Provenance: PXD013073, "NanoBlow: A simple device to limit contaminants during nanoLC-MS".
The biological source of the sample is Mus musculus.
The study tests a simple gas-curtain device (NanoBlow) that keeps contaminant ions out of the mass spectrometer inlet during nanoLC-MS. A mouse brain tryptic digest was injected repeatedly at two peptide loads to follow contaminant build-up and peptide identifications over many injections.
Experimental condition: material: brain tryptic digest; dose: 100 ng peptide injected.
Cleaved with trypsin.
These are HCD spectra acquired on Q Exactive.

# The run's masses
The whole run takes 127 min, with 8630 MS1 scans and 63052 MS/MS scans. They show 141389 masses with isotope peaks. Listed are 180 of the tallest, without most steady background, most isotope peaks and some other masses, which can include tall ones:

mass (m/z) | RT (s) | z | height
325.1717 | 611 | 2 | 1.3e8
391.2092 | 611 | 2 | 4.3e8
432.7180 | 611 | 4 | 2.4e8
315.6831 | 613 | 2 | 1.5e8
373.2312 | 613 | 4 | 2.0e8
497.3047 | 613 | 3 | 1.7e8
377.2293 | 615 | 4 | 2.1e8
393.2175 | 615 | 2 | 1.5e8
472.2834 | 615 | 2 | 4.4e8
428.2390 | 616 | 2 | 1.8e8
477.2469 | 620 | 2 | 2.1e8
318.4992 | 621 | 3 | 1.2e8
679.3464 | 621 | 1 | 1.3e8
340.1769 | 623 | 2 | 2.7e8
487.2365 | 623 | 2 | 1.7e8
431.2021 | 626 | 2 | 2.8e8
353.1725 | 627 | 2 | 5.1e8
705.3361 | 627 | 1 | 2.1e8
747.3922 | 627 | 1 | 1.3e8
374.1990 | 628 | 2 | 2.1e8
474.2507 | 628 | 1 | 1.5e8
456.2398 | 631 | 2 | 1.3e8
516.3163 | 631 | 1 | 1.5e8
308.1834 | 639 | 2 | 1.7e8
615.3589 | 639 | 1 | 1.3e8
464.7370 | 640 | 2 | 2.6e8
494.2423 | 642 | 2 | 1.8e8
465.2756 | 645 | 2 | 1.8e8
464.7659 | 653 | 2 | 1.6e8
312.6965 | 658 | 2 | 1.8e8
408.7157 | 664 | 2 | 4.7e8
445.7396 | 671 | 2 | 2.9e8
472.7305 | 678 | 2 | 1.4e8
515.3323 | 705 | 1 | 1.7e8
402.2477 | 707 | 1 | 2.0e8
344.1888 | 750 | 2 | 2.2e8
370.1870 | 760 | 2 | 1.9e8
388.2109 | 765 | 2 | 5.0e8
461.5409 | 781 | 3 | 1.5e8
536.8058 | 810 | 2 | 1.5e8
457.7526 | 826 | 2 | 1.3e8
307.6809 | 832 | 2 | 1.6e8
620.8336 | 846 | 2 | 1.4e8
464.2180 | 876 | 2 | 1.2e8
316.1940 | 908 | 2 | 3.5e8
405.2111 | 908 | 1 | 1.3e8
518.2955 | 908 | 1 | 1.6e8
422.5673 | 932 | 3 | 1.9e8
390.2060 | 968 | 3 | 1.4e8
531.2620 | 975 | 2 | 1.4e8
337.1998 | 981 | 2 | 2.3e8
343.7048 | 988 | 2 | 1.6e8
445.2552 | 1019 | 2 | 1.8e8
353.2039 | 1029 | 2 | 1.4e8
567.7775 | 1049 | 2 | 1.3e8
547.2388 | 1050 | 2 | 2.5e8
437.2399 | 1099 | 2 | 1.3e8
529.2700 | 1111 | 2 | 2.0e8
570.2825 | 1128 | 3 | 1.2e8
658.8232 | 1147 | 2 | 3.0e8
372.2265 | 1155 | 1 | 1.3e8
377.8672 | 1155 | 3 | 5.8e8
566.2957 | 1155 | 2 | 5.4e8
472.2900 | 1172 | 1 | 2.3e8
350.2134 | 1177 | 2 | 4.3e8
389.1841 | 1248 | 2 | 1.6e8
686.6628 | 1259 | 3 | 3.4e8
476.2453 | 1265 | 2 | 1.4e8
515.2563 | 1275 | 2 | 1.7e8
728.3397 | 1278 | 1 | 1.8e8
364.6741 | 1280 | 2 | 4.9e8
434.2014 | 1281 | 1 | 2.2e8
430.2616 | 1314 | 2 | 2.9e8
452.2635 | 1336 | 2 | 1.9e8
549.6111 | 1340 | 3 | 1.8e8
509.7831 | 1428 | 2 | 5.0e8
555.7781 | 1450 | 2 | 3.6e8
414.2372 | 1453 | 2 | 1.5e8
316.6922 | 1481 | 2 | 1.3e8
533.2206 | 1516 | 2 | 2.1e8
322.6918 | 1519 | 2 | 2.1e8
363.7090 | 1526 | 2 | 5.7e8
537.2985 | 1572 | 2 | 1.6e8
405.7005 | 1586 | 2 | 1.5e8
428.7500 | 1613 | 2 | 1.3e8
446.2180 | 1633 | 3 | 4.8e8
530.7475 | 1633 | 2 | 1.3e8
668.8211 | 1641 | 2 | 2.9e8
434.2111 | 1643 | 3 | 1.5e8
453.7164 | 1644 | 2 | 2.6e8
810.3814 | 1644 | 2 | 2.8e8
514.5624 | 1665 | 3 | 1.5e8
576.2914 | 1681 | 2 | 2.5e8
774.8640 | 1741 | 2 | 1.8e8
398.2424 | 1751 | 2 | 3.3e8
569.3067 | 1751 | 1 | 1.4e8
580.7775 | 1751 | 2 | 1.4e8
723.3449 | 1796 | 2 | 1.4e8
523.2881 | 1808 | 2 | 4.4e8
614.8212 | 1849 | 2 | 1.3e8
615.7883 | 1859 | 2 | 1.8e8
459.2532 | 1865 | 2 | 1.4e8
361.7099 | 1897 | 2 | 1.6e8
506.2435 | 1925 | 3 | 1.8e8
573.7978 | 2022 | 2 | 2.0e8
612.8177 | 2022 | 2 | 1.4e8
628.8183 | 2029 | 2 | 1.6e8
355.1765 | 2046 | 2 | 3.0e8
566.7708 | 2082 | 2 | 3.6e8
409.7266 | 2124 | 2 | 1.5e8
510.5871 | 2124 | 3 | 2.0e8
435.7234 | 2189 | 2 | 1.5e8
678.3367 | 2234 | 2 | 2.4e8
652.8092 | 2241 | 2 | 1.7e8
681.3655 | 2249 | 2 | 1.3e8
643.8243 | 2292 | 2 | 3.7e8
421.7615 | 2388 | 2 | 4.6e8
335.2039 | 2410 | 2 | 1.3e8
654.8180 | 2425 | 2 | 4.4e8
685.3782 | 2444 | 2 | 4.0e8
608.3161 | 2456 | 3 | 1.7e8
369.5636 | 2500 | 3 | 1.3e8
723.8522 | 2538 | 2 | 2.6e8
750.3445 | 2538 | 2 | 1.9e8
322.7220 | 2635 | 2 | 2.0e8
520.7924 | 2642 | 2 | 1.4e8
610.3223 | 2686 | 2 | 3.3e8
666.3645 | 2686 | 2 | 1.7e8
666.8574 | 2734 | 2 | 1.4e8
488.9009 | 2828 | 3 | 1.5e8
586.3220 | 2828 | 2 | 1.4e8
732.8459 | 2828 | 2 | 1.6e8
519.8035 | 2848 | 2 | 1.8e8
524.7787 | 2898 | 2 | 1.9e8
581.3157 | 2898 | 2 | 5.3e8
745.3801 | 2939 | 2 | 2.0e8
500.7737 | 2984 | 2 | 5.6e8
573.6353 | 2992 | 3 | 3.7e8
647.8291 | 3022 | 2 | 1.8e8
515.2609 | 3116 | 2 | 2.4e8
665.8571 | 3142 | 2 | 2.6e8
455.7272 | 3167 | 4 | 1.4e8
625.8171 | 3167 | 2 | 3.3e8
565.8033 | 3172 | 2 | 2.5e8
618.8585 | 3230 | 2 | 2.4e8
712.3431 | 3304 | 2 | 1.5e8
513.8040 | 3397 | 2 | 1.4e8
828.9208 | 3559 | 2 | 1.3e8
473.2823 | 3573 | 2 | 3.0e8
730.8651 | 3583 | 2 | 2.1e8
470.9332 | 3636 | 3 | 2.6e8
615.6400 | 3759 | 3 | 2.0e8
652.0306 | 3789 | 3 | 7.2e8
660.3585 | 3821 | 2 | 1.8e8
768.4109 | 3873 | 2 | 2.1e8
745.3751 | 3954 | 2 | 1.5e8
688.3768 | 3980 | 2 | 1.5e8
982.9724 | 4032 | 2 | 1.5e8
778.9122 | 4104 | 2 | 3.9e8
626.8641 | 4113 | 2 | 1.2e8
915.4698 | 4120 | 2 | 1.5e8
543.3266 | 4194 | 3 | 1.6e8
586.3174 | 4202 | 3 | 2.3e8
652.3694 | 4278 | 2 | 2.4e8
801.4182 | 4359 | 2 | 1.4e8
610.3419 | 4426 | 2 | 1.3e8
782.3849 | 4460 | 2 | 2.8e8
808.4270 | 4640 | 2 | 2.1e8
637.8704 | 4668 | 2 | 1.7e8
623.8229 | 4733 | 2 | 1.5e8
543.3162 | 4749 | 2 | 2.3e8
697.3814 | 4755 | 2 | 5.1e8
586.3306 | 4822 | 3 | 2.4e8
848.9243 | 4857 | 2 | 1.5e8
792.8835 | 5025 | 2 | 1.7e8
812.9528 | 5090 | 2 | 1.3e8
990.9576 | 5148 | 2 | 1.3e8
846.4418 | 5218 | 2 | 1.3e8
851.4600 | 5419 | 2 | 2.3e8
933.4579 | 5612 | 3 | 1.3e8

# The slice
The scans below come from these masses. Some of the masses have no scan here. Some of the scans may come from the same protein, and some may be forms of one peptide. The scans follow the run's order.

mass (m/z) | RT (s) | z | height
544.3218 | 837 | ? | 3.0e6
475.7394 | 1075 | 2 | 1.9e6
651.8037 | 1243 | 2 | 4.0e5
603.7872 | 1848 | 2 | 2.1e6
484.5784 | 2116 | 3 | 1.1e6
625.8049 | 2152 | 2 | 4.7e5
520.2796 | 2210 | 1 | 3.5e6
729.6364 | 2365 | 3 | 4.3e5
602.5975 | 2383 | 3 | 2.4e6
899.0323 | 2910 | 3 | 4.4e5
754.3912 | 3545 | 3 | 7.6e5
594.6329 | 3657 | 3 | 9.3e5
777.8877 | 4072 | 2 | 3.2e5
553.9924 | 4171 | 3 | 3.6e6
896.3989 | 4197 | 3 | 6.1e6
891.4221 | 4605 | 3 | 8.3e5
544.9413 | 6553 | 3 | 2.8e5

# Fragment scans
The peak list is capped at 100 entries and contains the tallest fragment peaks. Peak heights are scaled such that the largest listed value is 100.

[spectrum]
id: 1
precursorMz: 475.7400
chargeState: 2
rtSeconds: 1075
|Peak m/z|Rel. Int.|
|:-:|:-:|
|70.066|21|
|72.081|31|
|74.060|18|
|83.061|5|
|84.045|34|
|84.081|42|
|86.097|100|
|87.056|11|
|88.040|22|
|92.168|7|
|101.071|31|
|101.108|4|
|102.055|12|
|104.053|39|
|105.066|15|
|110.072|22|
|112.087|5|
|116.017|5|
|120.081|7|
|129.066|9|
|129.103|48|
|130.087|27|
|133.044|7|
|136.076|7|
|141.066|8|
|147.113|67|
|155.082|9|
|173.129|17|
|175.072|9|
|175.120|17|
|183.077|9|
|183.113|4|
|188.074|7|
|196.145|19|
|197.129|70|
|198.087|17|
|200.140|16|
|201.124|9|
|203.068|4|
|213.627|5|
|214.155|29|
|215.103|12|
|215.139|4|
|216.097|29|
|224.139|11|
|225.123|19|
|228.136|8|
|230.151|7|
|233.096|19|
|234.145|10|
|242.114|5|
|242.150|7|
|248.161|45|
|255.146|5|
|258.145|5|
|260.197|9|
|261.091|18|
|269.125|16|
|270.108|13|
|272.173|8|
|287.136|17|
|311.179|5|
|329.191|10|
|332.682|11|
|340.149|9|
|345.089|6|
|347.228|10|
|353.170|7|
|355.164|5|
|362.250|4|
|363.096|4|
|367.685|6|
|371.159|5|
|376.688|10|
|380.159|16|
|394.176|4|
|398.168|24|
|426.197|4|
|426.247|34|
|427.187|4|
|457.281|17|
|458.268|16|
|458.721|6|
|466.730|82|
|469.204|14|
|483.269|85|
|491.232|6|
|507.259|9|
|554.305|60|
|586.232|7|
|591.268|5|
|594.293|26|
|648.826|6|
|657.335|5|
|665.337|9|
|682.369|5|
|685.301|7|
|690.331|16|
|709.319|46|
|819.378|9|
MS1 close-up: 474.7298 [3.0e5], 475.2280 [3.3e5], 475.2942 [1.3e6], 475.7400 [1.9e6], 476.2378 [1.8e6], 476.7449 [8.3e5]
Labelled peaks: y1 +K at 147.113, y2 +T at 248.161, y3 +V at 347.228, y4 +C(+57.02) at 507.259, y5 +S at 594.293, y6 +D at 709.319, y6 2+ at 355.164, b2 +QL at 242.150, y1-H2O at 129.103, y1-NH3 at 130.087, y2-H2O at 230.151, b2-H2O at 224.139, b2-NH3 at 225.123, b3-NH3 at 340.149, b4-H2O at 426.197, b4-NH3 at 427.187, b5-H2O at 586.232, b6-H2O at 685.301, a1 at 101.071, a2 at 214.155, p-H2O 2+ at 466.730, internal-DSC(+57.02)-H2O at 345.089, internal-DSC(+57.02) at 363.096, immonium V at 72.081, immonium T at 74.060, immonium Q-NH3 at 84.045, immonium K-NH3 at 84.081, immonium L/I at 86.097, immonium D at 88.040, immonium K at 101.108, immonium C(cam) at 133.044
Candidates:
1. QLDSC(+57.02)VTK [0.99]
From: Protein FAM136A (Fam136a, Q9CR98)

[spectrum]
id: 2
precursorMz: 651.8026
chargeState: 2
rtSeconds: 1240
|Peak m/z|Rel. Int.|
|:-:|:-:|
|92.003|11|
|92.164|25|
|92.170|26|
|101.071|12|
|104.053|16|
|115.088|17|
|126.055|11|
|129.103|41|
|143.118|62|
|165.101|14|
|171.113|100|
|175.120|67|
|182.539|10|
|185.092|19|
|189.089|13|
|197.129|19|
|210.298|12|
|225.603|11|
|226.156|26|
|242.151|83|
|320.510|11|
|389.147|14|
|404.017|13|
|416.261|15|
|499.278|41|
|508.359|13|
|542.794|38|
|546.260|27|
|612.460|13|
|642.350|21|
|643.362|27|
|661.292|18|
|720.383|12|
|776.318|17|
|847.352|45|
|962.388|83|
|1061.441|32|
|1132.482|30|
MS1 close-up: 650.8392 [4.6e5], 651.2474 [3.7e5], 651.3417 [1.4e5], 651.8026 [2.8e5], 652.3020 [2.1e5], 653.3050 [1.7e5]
Labelled peaks: y1 +R at 175.120, y5 at 546.260, y6 +D at 661.292, y7 +D at 776.318, y8 +A at 847.352, y9 +D at 962.388, y10 +V at 1061.441, y11 +A at 1132.482, b2 +VA at 171.113, b3 +A at 242.151, a2 at 143.118
Candidates:
1. VAAVDADDGENAR [0.99]
From: MKIAA1400 protein (Pcdh10, Q80TE2)

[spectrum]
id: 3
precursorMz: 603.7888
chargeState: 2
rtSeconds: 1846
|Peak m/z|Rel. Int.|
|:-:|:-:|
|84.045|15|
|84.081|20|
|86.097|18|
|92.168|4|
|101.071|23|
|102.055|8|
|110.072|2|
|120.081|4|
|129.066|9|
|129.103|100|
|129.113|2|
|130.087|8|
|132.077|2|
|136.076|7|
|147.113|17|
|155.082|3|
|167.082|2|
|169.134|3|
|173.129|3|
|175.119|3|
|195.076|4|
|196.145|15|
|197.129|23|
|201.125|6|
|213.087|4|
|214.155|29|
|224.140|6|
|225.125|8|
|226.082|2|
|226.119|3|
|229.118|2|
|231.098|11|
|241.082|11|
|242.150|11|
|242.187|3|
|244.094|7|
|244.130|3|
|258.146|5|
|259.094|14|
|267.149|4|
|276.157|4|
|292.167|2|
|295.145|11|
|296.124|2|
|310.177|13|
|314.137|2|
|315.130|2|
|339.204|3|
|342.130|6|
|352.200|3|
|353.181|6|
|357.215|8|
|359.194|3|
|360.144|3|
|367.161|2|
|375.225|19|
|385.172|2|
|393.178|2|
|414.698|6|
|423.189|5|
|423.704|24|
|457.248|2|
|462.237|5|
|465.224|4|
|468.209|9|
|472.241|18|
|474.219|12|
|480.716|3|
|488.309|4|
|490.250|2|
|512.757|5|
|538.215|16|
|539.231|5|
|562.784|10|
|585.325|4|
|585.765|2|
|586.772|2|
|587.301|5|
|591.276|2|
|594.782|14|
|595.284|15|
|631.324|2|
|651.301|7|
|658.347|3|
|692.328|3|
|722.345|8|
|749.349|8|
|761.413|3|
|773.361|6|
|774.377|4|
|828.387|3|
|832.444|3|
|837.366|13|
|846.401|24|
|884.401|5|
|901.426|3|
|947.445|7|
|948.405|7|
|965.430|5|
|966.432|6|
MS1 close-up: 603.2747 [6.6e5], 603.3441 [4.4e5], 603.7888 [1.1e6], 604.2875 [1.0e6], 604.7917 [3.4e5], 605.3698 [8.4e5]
Labelled peaks: y1 +K at 147.113, y2 +E at 276.157, y3 +M(+15.99) at 423.189, y4 +D at 538.215, y5 +I at 651.301, y6 +A at 722.345, y7 +D at 837.366, y8 +Q at 965.430, b2 +QI at 242.150, y1-H2O at 129.103, y1-NH3 at 130.087, y2-H2O at 258.146, y3-CH4SO at 359.194, y5-CH4SO at 587.301, y8-CH4SO at 901.426, y8-NH3 at 948.405, y8-H2O 2+ at 474.219, b2-H2O at 224.140, b2-NH3 at 225.125, b3-H2O at 352.200, b3-NH3 at 353.181, b4-NH3 at 468.209, a1 at 101.071, a2 at 214.155, p-H2O 2+ at 594.782, p-NH3 2+ at 595.284, internal-QDA at 315.130, immonium E-H2O at 84.045, immonium K-NH3 at 84.081, immonium L/I at 86.097, immonium E at 102.055, y8 13C at 966.432
Candidates:
1. QIQDAIDM(+15.99)EK [0.99]
From: ATP synthase peripheral stalk subunit b, mitochondrial (Atp5pb, Q9CQQ7)
Probable co-eluting peptide: EETPGTEWEK [z=2] - b2 at 259.094, y3 at 462.237, y4 at 591.276, y5 at 692.328, y6 at 749.349, y7 at 846.401, y8 at 947.445

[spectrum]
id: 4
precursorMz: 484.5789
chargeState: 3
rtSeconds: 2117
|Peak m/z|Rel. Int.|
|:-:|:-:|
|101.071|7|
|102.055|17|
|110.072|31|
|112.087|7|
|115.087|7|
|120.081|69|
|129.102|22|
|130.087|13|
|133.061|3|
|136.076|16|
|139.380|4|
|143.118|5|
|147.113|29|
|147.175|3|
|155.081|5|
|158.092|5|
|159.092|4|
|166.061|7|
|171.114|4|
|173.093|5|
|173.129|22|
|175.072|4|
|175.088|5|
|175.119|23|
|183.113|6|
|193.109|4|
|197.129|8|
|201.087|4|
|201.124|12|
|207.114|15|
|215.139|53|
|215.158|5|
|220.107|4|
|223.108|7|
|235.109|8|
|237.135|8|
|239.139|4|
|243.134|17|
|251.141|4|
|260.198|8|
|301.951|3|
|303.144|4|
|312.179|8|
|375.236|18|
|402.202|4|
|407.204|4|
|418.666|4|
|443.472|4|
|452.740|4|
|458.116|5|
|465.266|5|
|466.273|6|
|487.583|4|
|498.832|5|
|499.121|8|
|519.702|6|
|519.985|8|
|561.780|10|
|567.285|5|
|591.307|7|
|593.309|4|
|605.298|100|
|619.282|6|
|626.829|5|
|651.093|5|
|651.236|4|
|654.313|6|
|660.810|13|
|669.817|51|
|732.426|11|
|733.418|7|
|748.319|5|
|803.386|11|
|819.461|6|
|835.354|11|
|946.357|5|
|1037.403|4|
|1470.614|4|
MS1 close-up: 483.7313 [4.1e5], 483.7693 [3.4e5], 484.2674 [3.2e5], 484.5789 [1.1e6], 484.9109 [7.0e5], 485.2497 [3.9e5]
Labelled peaks: y1 +R at 175.119, y3 +LS at 375.236, y5 +TD at 591.307, y7 +PD at 803.386, y7 2+ at 402.202, y9 2+ +YR at 561.780, y10 2+ +S at 605.298, y11 2+ +E at 669.817, b2 +LE at 243.134, y1-NH3 at 158.092, y11-H2O 2+ at 660.810, a2 at 215.139, internal-SYR at 407.204, immonium E at 102.055, immonium R-NH3 at 112.087, immonium Y at 136.076
Candidates:
1. LESYRPDTDLSR [0.99]
From: Cyclin-Y (Ccny, Q8BGU5)

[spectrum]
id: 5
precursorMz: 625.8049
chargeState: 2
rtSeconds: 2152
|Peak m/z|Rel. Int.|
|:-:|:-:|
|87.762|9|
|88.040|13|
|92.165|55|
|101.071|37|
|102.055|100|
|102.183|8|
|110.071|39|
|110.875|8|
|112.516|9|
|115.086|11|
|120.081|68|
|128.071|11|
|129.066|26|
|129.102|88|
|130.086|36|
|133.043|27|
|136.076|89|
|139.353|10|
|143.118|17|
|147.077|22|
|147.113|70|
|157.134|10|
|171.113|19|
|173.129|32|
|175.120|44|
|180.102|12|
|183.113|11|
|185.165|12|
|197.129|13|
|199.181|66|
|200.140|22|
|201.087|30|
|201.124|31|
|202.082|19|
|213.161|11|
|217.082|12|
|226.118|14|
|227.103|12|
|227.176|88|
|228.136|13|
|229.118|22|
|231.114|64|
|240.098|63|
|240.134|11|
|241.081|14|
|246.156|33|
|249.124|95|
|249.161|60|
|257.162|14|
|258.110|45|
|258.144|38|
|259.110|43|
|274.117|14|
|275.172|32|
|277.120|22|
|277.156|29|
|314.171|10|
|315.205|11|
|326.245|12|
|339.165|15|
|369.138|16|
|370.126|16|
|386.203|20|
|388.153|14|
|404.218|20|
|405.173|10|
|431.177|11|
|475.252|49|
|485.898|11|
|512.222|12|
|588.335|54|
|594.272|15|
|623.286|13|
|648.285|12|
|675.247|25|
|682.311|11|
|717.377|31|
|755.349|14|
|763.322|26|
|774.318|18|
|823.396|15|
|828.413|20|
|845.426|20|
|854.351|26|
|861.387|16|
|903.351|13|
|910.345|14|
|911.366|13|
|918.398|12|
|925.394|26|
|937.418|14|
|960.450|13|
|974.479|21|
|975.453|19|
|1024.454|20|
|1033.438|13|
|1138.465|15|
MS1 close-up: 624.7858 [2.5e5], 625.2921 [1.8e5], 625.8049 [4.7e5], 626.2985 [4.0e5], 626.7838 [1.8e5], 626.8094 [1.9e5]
Labelled peaks: y1 +K at 147.113, y2 +Q at 275.172, y3 +E at 404.218, y4 +A at 475.252, y5 +L at 588.335, y6 +E at 717.377, y7 +Q at 845.426, y8 +E at 974.479, b2 +EF at 277.120, y1-H2O at 129.102, y1-NH3 at 130.086, y2-H2O at 257.162, y2-NH3 at 258.144, y3-H2O at 386.203, y7-NH3 at 828.413, b2-H2O at 259.110, b3-H2O at 388.153, a1 at 102.055, a2 at 249.124, internal-ELA at 314.171, immonium Q at 101.071, immonium F at 120.081
Candidates:
1. EFEQELAEQK [0.99]
From: Nesprin-1 (Syne1, Q6ZWR6)

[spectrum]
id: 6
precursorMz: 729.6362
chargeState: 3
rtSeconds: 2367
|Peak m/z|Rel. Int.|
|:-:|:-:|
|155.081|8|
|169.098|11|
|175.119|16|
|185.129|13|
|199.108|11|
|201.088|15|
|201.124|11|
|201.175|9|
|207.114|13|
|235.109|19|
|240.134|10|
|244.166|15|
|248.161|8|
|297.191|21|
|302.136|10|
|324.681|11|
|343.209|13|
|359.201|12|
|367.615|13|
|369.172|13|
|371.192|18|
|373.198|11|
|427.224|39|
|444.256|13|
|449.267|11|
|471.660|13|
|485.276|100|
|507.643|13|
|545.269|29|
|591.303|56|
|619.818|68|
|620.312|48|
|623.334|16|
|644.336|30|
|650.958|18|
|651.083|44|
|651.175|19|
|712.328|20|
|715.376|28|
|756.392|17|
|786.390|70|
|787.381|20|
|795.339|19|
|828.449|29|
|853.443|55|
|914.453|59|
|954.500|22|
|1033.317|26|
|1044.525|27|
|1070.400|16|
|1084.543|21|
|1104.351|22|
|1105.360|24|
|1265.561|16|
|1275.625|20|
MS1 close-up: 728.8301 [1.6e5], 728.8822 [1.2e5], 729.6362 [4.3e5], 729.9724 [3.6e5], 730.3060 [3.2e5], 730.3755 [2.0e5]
Labelled peaks: y5 at 485.276, y8 +AAE at 756.392, y9 +P at 853.443, y9 2+ at 427.224, y10 +T at 954.500, b8 at 1033.317, b9 +A at 1104.351, y4-NH3 at 371.192, internal-PAA at 240.134, internal-AET at 302.136, b9 13C at 1105.360
Candidates:
1. (+42.01)-MDSHC(+57.02)EC(+57.02)AAETPAAEPPSGK [0.90]
From: APC membrane recruitment protein 2 (Amer2, Q8CCJ4)

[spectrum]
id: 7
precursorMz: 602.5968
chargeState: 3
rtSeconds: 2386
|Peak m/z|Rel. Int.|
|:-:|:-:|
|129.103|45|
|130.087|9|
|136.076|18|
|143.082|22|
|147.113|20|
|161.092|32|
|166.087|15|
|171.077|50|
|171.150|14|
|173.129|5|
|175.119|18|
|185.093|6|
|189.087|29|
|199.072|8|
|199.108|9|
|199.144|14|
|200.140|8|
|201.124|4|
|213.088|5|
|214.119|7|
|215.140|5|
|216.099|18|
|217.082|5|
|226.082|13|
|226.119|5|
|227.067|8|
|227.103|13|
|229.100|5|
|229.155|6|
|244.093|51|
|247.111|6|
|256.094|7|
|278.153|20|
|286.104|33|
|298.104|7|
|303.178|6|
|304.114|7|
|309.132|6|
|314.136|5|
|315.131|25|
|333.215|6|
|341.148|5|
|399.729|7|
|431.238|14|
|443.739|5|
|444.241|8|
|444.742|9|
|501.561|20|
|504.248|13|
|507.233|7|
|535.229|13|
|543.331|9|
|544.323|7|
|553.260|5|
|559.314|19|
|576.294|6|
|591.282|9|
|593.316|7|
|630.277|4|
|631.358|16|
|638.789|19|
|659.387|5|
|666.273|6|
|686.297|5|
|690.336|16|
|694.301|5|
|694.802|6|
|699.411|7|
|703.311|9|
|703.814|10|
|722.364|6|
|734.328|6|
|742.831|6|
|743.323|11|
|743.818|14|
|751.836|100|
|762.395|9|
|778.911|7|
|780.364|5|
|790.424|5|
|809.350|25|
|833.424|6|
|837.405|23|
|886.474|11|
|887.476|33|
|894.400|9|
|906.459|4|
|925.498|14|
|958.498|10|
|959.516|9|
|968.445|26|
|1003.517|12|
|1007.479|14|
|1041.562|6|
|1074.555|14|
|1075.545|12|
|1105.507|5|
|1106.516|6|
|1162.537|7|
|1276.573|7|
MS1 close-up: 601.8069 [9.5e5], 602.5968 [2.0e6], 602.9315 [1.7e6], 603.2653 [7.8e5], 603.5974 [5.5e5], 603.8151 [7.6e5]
Labelled peaks: y1 +R at 175.119, y2 +Q at 303.178, y4 +C(+57.02)I at 576.294, y5 +N at 690.336, y6 +F at 837.405, y7 +M at 968.445, y8 +H at 1105.507, y8 2+ at 553.260, y9 +G at 1162.537, y10 +N at 1276.573, y10 2+ at 638.789, y11 2+ +E at 703.311, y12 2+ +P at 751.836, y12 3+ at 501.561, y13 2+ +D at 809.350, b2 +ST at 189.087, b3 +D at 304.114, y10-NH3 2+ at 630.277, y11-H2O 2+ at 694.301, y11-NH3 2+ at 694.802, y12-H2O 2+ at 742.831, y12-NH3 2+ at 743.323, b2-H2O at 171.077, b3-H2O at 286.104, a2 at 161.092, internal-NGH at 309.132, internal-TDP at 314.136, internal-PEN at 341.148, internal-PENGH at 535.229, y11 2+ 13C at 703.814, y12-NH3 2+ 13C at 743.818, y8 13C at 1106.516
Candidates:
1. STDPENGHMFNC(+57.02)IQR [0.99]
From: Glutathione S-transferase 3, mitochondrial (Mgst3, Q9CPU4)

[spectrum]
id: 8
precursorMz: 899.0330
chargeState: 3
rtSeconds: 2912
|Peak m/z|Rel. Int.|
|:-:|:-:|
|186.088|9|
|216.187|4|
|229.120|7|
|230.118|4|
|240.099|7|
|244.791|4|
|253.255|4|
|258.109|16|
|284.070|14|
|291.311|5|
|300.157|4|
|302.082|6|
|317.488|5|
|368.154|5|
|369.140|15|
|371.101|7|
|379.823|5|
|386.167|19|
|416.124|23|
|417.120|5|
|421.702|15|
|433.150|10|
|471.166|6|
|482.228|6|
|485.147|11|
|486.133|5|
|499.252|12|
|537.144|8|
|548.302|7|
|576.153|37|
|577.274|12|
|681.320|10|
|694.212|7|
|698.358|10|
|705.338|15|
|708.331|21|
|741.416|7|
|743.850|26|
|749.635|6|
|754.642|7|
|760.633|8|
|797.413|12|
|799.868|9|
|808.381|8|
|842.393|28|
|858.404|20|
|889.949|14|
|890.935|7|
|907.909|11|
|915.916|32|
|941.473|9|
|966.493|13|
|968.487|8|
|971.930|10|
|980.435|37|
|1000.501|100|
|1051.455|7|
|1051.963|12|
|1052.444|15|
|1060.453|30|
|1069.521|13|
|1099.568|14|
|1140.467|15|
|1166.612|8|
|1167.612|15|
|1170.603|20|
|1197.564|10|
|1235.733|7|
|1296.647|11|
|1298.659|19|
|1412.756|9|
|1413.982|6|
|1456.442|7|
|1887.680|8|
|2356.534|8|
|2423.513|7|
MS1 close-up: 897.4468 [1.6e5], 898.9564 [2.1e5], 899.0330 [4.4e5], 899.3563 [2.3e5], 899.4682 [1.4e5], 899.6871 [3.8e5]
Labelled peaks: y4 at 577.274, y5 +Q at 705.338, y6 +H at 842.393, y6 2+ at 421.702, y7 +V at 941.473, y8 +Q at 1069.521, y9 +Q at 1197.564, y11 2+ +SM at 708.331, y12 2+ +A at 743.850, y14 2+ +TQ at 858.404, y15 2+ +D at 915.916, y16 2+ +E at 980.435, y17 2+ +C(+57.02) at 1060.453, y18 2+ +C(+57.02) at 1140.467, b3 +C(+39.99)SA at 302.082, b4 +N at 416.124, b5 +C(+57.02) at 576.153, y16-NH3 2+ at 971.930, y17-H2O 2+ at 1051.455, b3-H2O at 284.070, internal-SANC(+57.02) at 433.150, y17-H2O 2+ 13C at 1051.963
Candidates:
1. C(+39.99)SANC(+57.02)C(+57.02)EDTQASMQQVHQC(+57.02)IER [0.70]
From: Protein FAM136A (Fam136a, Q9CR98), if the peptide is right

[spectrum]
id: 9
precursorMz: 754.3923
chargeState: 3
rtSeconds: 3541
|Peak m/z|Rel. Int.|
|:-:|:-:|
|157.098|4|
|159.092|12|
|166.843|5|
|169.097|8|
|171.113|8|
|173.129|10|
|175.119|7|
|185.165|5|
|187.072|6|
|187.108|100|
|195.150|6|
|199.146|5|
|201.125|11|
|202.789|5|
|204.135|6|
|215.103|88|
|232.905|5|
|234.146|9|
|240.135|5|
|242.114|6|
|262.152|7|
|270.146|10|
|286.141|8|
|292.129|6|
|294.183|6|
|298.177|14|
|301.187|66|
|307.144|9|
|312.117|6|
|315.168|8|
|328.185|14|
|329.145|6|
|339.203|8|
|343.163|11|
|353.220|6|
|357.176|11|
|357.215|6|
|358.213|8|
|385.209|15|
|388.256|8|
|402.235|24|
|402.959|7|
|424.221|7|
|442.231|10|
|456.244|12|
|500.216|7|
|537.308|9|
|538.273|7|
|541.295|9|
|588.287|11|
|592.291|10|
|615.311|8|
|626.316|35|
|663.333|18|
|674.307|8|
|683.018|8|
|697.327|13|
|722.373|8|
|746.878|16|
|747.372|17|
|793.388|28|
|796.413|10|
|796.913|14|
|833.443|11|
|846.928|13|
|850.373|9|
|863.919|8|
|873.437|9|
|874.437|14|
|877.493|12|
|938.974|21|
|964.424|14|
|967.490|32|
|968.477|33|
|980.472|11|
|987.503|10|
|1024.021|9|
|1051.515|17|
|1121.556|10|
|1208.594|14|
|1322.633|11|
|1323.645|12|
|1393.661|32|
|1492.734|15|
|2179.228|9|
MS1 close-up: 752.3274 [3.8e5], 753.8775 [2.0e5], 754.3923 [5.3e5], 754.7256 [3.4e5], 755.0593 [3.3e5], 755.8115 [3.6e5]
Labelled peaks: y2 +GK at 204.135, y3 +P at 301.187, y4 +T at 402.235, y8 at 877.493, y10 +DE at 1121.556, y11 +S at 1208.594, y12 +N at 1322.633, y13 +A at 1393.661, y13 2+ at 697.327, y14 +V at 1492.734, y14 2+ at 746.878, y15 2+ +V at 796.413, y16 2+ +T at 846.928, y18 2+ +PS at 938.974, y19 2+ +G at 967.490, y20 2+ +L at 1024.021, y20 3+ at 683.018, b2 +DV at 215.103, b3 +L at 328.185, b4 +G at 385.209, a2 at 187.108, a4 at 357.215, internal-LG at 171.113, internal-TV-CO at 173.129, internal-VV at 199.146, internal-TV at 201.125, internal-GPS at 242.114, internal-PST at 286.141, internal-GPST at 343.163, y15 2+ 13C at 796.913, y12 13C at 1323.645
Candidates:
1. DVLGPSTVVANSDEPQHLTPGK [0.99]
From: Oxysterol-binding protein-related protein 8 (Osbpl8, B9EJ86)

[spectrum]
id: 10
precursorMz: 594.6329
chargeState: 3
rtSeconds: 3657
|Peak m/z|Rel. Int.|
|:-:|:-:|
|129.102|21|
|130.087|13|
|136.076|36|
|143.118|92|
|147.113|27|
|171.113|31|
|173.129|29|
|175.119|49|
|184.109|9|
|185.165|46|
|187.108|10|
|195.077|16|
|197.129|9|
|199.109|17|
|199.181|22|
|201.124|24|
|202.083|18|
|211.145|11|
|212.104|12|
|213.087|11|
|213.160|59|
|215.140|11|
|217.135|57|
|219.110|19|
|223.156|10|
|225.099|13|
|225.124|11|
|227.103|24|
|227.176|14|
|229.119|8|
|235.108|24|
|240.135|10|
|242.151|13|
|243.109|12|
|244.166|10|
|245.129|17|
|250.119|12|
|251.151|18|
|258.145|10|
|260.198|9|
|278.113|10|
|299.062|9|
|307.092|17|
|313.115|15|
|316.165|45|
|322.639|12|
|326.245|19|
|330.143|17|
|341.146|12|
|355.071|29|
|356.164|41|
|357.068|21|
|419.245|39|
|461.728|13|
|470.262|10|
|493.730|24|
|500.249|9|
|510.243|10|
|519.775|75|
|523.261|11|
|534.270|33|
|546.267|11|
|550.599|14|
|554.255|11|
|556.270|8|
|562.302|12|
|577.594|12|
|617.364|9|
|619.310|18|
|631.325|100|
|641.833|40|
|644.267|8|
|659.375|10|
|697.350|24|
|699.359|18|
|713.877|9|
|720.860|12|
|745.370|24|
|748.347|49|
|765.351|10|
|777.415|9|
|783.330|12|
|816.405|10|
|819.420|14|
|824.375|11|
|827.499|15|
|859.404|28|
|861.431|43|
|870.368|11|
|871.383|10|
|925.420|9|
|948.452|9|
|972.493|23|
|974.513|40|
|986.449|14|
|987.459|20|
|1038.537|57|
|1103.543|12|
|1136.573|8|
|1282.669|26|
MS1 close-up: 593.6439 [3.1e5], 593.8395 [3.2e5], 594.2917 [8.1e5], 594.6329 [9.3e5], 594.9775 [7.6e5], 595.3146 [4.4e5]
Labelled peaks: y1 +K at 147.113, y2 +L at 260.198, y5 +C(+57.02)AA at 562.302, y6 +H at 699.359, y9 +PEL at 1038.537, y9 2+ at 519.775, y11 +PF at 1282.669, y11 2+ at 641.833, b2 +GI at 171.113, b3 +S at 258.145, b5 +NQ at 500.249, y1-H2O at 129.102, y1-NH3 at 130.087, y12-NH3 2+ at 697.350, b3-H2O at 240.135, a2 at 143.118, internal-SNQ at 330.143
Candidates:
1. GISNQPFPELHC(+57.02)AALK [0.90]
From: 26S proteasome non-ATPase regulatory subunit 5 (Psmd5, Q8BJY1)
Probable co-eluting peptide: NPEISHMLNNPDIMR [z=3] - y1 at 175.119, b2 at 212.104, b3 at 341.146, y3 at 419.245, y4 at 534.270, y5 at 631.325, y6 at 745.370, y8 at 972.493, y9 at 1103.543

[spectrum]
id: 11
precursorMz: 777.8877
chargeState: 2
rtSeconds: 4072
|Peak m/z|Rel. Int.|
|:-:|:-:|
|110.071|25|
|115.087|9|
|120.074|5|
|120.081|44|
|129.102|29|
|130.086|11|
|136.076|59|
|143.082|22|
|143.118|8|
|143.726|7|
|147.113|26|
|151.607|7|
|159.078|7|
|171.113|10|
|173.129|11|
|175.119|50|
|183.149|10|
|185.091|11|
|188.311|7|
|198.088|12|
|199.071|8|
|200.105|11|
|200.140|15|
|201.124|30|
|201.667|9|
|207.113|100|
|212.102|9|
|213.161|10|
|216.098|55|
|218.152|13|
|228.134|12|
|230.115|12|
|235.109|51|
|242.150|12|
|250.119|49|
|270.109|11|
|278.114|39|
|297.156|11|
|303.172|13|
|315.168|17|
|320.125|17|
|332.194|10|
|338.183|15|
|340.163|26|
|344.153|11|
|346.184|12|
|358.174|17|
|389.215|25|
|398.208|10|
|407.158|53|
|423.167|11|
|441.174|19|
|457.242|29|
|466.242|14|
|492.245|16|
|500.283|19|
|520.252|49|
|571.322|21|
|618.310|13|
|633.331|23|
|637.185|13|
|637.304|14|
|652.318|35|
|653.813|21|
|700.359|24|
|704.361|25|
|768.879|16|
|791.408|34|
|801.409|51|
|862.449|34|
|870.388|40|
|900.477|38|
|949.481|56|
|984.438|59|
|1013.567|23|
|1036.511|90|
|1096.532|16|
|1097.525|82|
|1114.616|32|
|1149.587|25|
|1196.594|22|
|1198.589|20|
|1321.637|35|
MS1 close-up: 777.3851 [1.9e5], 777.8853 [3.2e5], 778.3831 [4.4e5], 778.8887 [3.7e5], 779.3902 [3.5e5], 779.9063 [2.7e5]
Labelled peaks: y1 +R at 175.119, y4 +PLD at 500.283, y5 +A at 571.322, y6 +E at 700.359, y7 +T at 801.409, y8 +V at 900.477, y9 +I at 1013.567, y10 +T at 1114.616, b2 +NY at 278.114, b3 +Y at 441.174, b3-H2O at 423.167, b5-H2O at 637.304, a2 at 250.119, p-H2O 2+ at 768.879, immonium Y at 136.076
Candidates:
1. NYYTIVTEAPLDR [0.90]
From: MKIAA1400 protein (Pcdh10, Q80TE2)
Probable co-eluting peptide: AASQVLNSMWQYR [z=2] - b2 at 143.082, b3 at 230.115, y2 at 338.183, b4 at 358.174, b5 at 457.242, y3 at 466.242, y4 at 652.318, y6 at 870.388, y7 at 984.438, y8 at 1097.525, y9 at 1196.594

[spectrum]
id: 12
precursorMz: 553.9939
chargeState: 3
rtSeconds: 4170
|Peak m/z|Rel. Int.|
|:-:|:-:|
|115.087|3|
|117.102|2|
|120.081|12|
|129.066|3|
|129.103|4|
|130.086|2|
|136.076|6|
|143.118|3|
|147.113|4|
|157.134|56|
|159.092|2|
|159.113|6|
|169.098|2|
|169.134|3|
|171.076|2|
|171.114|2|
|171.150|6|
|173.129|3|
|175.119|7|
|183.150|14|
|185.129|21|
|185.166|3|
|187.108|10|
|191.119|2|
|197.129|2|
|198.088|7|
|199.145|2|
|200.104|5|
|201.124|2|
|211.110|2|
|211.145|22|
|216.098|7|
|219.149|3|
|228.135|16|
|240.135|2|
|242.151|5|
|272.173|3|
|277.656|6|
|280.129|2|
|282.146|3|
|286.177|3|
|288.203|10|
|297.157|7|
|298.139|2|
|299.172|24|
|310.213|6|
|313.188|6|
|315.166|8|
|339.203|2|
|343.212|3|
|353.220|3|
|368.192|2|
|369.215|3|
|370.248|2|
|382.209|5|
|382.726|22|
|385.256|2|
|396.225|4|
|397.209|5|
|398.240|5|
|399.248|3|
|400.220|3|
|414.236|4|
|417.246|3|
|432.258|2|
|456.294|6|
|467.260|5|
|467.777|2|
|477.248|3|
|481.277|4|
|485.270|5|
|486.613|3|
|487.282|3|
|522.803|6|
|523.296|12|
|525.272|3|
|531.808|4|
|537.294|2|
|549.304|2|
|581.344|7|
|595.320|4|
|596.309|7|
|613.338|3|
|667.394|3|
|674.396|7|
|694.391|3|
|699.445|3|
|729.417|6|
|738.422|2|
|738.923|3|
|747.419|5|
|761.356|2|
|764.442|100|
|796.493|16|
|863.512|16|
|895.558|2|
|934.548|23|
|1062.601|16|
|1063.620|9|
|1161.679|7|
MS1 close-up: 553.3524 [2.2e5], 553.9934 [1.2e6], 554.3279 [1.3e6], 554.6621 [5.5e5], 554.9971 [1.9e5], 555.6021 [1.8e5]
Labelled peaks: y1 +R at 175.119, y2 +L at 288.203, y3 +E at 417.246, y4 2+ +H at 277.656, y5 +L at 667.394, y6 +P at 764.442, y6 2+ at 382.726, y7 +V at 863.512, y7 2+ at 432.258, y8 +A at 934.548, y8 2+ at 467.777, y9 +Q at 1062.601, y9 2+ at 531.808, y10 +V at 1161.679, y10 2+ at 581.344, y12 2+ +SV at 674.396, y13 2+ +Q at 738.422, b2 +AL at 185.129, b3 +Q at 313.188, b4 +S at 400.220, y6-NH3 at 747.419, y9-H2O 2+ at 522.803, y9-NH3 2+ at 523.296, y13-H2O 2+ at 729.417, b4-H2O at 382.209, b5-H2O at 481.277, a2 at 157.134, internal-AV-CO at 143.118, internal-SV-CO at 159.113, internal-SV-H2O at 169.098, internal-VP-CO at 169.134, internal-AV at 171.114, internal-VV-CO at 171.150, internal-PL-CO at 183.150, internal-SV at 187.108, internal-VP at 197.129, internal-QS-H2O at 198.088, internal-VV at 199.145, internal-QA at 200.104, internal-PL at 211.145, internal-QS at 216.098, internal-VQ at 228.135, internal-LQ at 242.151, internal-SVV at 286.177, internal-QSV-H2O at 297.157, internal-VQA at 299.172, internal-VPL at 310.213, internal-QSV at 315.166, internal-QAVP at 396.225, internal-VVQA at 398.240, internal-QSVV at 414.236, internal-PLHE at 477.248, y13 2+ 13C at 738.923
Candidates:
1. ALQSVVQAVPLHELR [0.99]
From: 26S proteasome non-ATPase regulatory subunit 5 (Psmd5, Q8BJY1)

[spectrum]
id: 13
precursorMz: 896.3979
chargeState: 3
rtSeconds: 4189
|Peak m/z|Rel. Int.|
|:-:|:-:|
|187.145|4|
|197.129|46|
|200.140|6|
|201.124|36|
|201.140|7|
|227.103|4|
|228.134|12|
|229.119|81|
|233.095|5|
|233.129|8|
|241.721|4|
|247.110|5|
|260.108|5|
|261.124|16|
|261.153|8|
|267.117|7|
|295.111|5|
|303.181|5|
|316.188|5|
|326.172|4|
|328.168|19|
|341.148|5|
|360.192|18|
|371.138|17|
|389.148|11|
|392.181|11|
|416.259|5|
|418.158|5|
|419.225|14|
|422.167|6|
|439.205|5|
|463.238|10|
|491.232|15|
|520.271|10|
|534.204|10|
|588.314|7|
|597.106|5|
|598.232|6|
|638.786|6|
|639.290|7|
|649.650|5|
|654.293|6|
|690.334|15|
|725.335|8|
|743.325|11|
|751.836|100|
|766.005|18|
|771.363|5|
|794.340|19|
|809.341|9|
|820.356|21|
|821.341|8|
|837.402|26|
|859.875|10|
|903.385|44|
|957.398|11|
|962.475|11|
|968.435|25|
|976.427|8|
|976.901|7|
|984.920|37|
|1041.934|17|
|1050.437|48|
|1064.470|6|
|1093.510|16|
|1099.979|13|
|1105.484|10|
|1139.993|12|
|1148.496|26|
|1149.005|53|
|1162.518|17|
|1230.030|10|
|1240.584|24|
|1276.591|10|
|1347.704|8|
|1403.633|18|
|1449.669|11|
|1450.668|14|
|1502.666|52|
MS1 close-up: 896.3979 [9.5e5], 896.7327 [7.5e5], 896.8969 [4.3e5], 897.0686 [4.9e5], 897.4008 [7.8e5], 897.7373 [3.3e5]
Relative to scan 7, the neutral mass is about 881.40 Da heavier. Recurring here: scan 7's y6, y7, y8, y9, y10, y10 2+, y12 2+ and y13 2+.
Labelled peaks: y2 +QR at 303.181, y3 +I at 416.259, y5 +NC(+57.02) at 690.334, y6 +F at 837.402, y7 +M at 968.435, y8 +H at 1105.484, y9 +G at 1162.518, y10 +N at 1276.591, y10 2+ at 638.786, y12 +PE at 1502.666, y12 2+ at 751.836, y13 2+ +D at 809.341, y14 2+ +T at 859.875, y15 2+ +S at 903.385, y16 2+ +Y at 984.920, y17 2+ +M at 1050.437, y18 2+ +V at 1099.979, y19 2+ +P at 1148.496, y19 3+ at 766.005, y20 2+ +Y at 1230.030, y20 3+ at 820.356, b2 +VE at 229.119, b3 +Y at 392.181, b5 +PV at 588.314, y12-NH3 2+ at 743.325, y17-NH3 2+ at 1041.934, y19-NH3 2+ at 1139.993, a2 at 201.124, internal-PV at 197.129, internal-PE at 227.103, internal-YP-CO at 233.129, internal-YP at 261.124, internal-MY-CO at 267.117, internal-MY at 295.111, internal-PVM at 328.168, internal-PEN at 341.148, internal-YPV at 360.192, internal-YPVM at 491.232, y10 2+ 13C at 639.290, y19 2+ 13C at 1149.005
Candidates:
1. VEYPVMYSTDPENGHMFNC(+57.02)IQR [0.99]
From: Glutathione S-transferase 3, mitochondrial (Mgst3, Q9CPU4)

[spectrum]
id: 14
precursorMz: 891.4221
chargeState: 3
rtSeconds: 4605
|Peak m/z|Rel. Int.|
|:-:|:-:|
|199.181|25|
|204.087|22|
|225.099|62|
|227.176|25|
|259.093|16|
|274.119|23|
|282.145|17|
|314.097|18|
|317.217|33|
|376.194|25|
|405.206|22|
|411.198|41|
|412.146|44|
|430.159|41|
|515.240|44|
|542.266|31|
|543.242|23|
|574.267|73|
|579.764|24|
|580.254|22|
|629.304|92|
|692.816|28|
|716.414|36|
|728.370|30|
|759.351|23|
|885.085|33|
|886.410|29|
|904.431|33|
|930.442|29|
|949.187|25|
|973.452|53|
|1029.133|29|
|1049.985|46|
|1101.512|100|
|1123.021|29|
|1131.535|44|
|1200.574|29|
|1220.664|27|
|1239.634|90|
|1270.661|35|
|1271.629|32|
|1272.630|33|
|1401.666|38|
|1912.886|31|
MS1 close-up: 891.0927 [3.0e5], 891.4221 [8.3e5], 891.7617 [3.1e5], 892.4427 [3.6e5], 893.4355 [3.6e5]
Labelled peaks: y3 +TER at 405.206, y4 +H at 542.266, y5 +S at 629.304, y6 +V at 728.370, y8 +NM at 973.452, y9 +Q at 1101.512, y10 +V at 1200.574, y11 +A at 1271.629, y15 2+ at 886.410, y18 2+ +PTQ(+0.98) at 1049.985, y19 2+ +Y at 1131.535, b2 +HS at 225.099, b4 +SV at 411.198, b5 +Y at 574.267, b10 2+ at 580.254, y19-NH3 2+ at 1123.021, internal-Q(+0.98)E at 259.093, y11 13C at 1272.630
Candidates:
1. HSSVYPTQ(+0.98)EELEAVQNMVSHTER [0.85]
2. HSSVYPTQEELEAVQNMVSHTER with an M+1 precursor [0.05]
From: Interleukin enhancer-binding factor 3 (Ilf3, Q9Z1X4)

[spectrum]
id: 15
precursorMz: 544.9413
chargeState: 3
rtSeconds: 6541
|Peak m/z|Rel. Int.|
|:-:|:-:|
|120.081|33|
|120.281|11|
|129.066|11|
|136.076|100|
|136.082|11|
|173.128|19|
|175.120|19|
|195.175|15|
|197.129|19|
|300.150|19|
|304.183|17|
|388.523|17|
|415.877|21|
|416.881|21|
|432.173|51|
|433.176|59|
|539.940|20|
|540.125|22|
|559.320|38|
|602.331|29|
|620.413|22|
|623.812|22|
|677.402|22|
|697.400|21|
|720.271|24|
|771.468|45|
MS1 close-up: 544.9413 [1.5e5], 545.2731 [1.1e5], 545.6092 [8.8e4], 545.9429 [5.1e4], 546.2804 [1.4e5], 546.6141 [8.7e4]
Labelled peaks: nothing assigned
Candidates: none found

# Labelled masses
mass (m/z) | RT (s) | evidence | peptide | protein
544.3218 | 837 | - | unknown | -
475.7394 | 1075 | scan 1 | QLDSC(+57.02)VTK | Fam136a
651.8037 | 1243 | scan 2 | VAAVDADDGENAR | Pcdh10
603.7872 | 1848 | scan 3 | QIQDAIDM(+15.99)EK | Atp5pb
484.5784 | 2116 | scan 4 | LESYRPDTDLSR | Ccny
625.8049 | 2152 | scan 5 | EFEQELAEQK | Syne1
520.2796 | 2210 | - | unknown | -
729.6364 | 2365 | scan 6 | (+42.01)-MDSHC(+57.02)EC(+57.02)AAETPAAEPPSGK | Amer2
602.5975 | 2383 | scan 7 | STDPENGHMFNC(+57.02)IQR | Mgst3
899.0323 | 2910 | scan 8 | C(+39.99)SANC(+57.02)C(+57.02)EDTQASMQQVHQC(+57.02)IER (uncertain) | Fam136a, if the peptide is right
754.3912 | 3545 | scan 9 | DVLGPSTVVANSDEPQHLTPGK | Osbpl8
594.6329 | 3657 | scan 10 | GISNQPFPELHC(+57.02)AALK | Psmd5
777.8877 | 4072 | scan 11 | NYYTIVTEAPLDR | Pcdh10
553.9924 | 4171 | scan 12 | ALQSVVQAVPLHELR | Psmd5
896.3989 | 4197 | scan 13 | VEYPVMYSTDPENGHMFNC(+57.02)IQR | Mgst3
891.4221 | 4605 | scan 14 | HSSVYPTQ(+0.98)EELEAVQNMVSHTER | Ilf3
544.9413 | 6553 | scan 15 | unknown | -

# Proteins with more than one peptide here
- Scans 2 and 11: 2 peptides of MKIAA1400 protein (Pcdh10, Q80TE2). These scans cover residues 469-481 and 661-673 of its 1098 residues.
- Scans 7 and 13: 2 peptides of Glutathione S-transferase 3, mitochondrial (Mgst3, Q9CPU4). These scans cover residues 38-59 of its 153 residues.
- Scans 10 and 12: 2 peptides of 26S proteasome non-ATPase regulatory subunit 5 (Psmd5, Q8BJY1). These scans cover residues 24-38 and 401-416 of its 504 residues.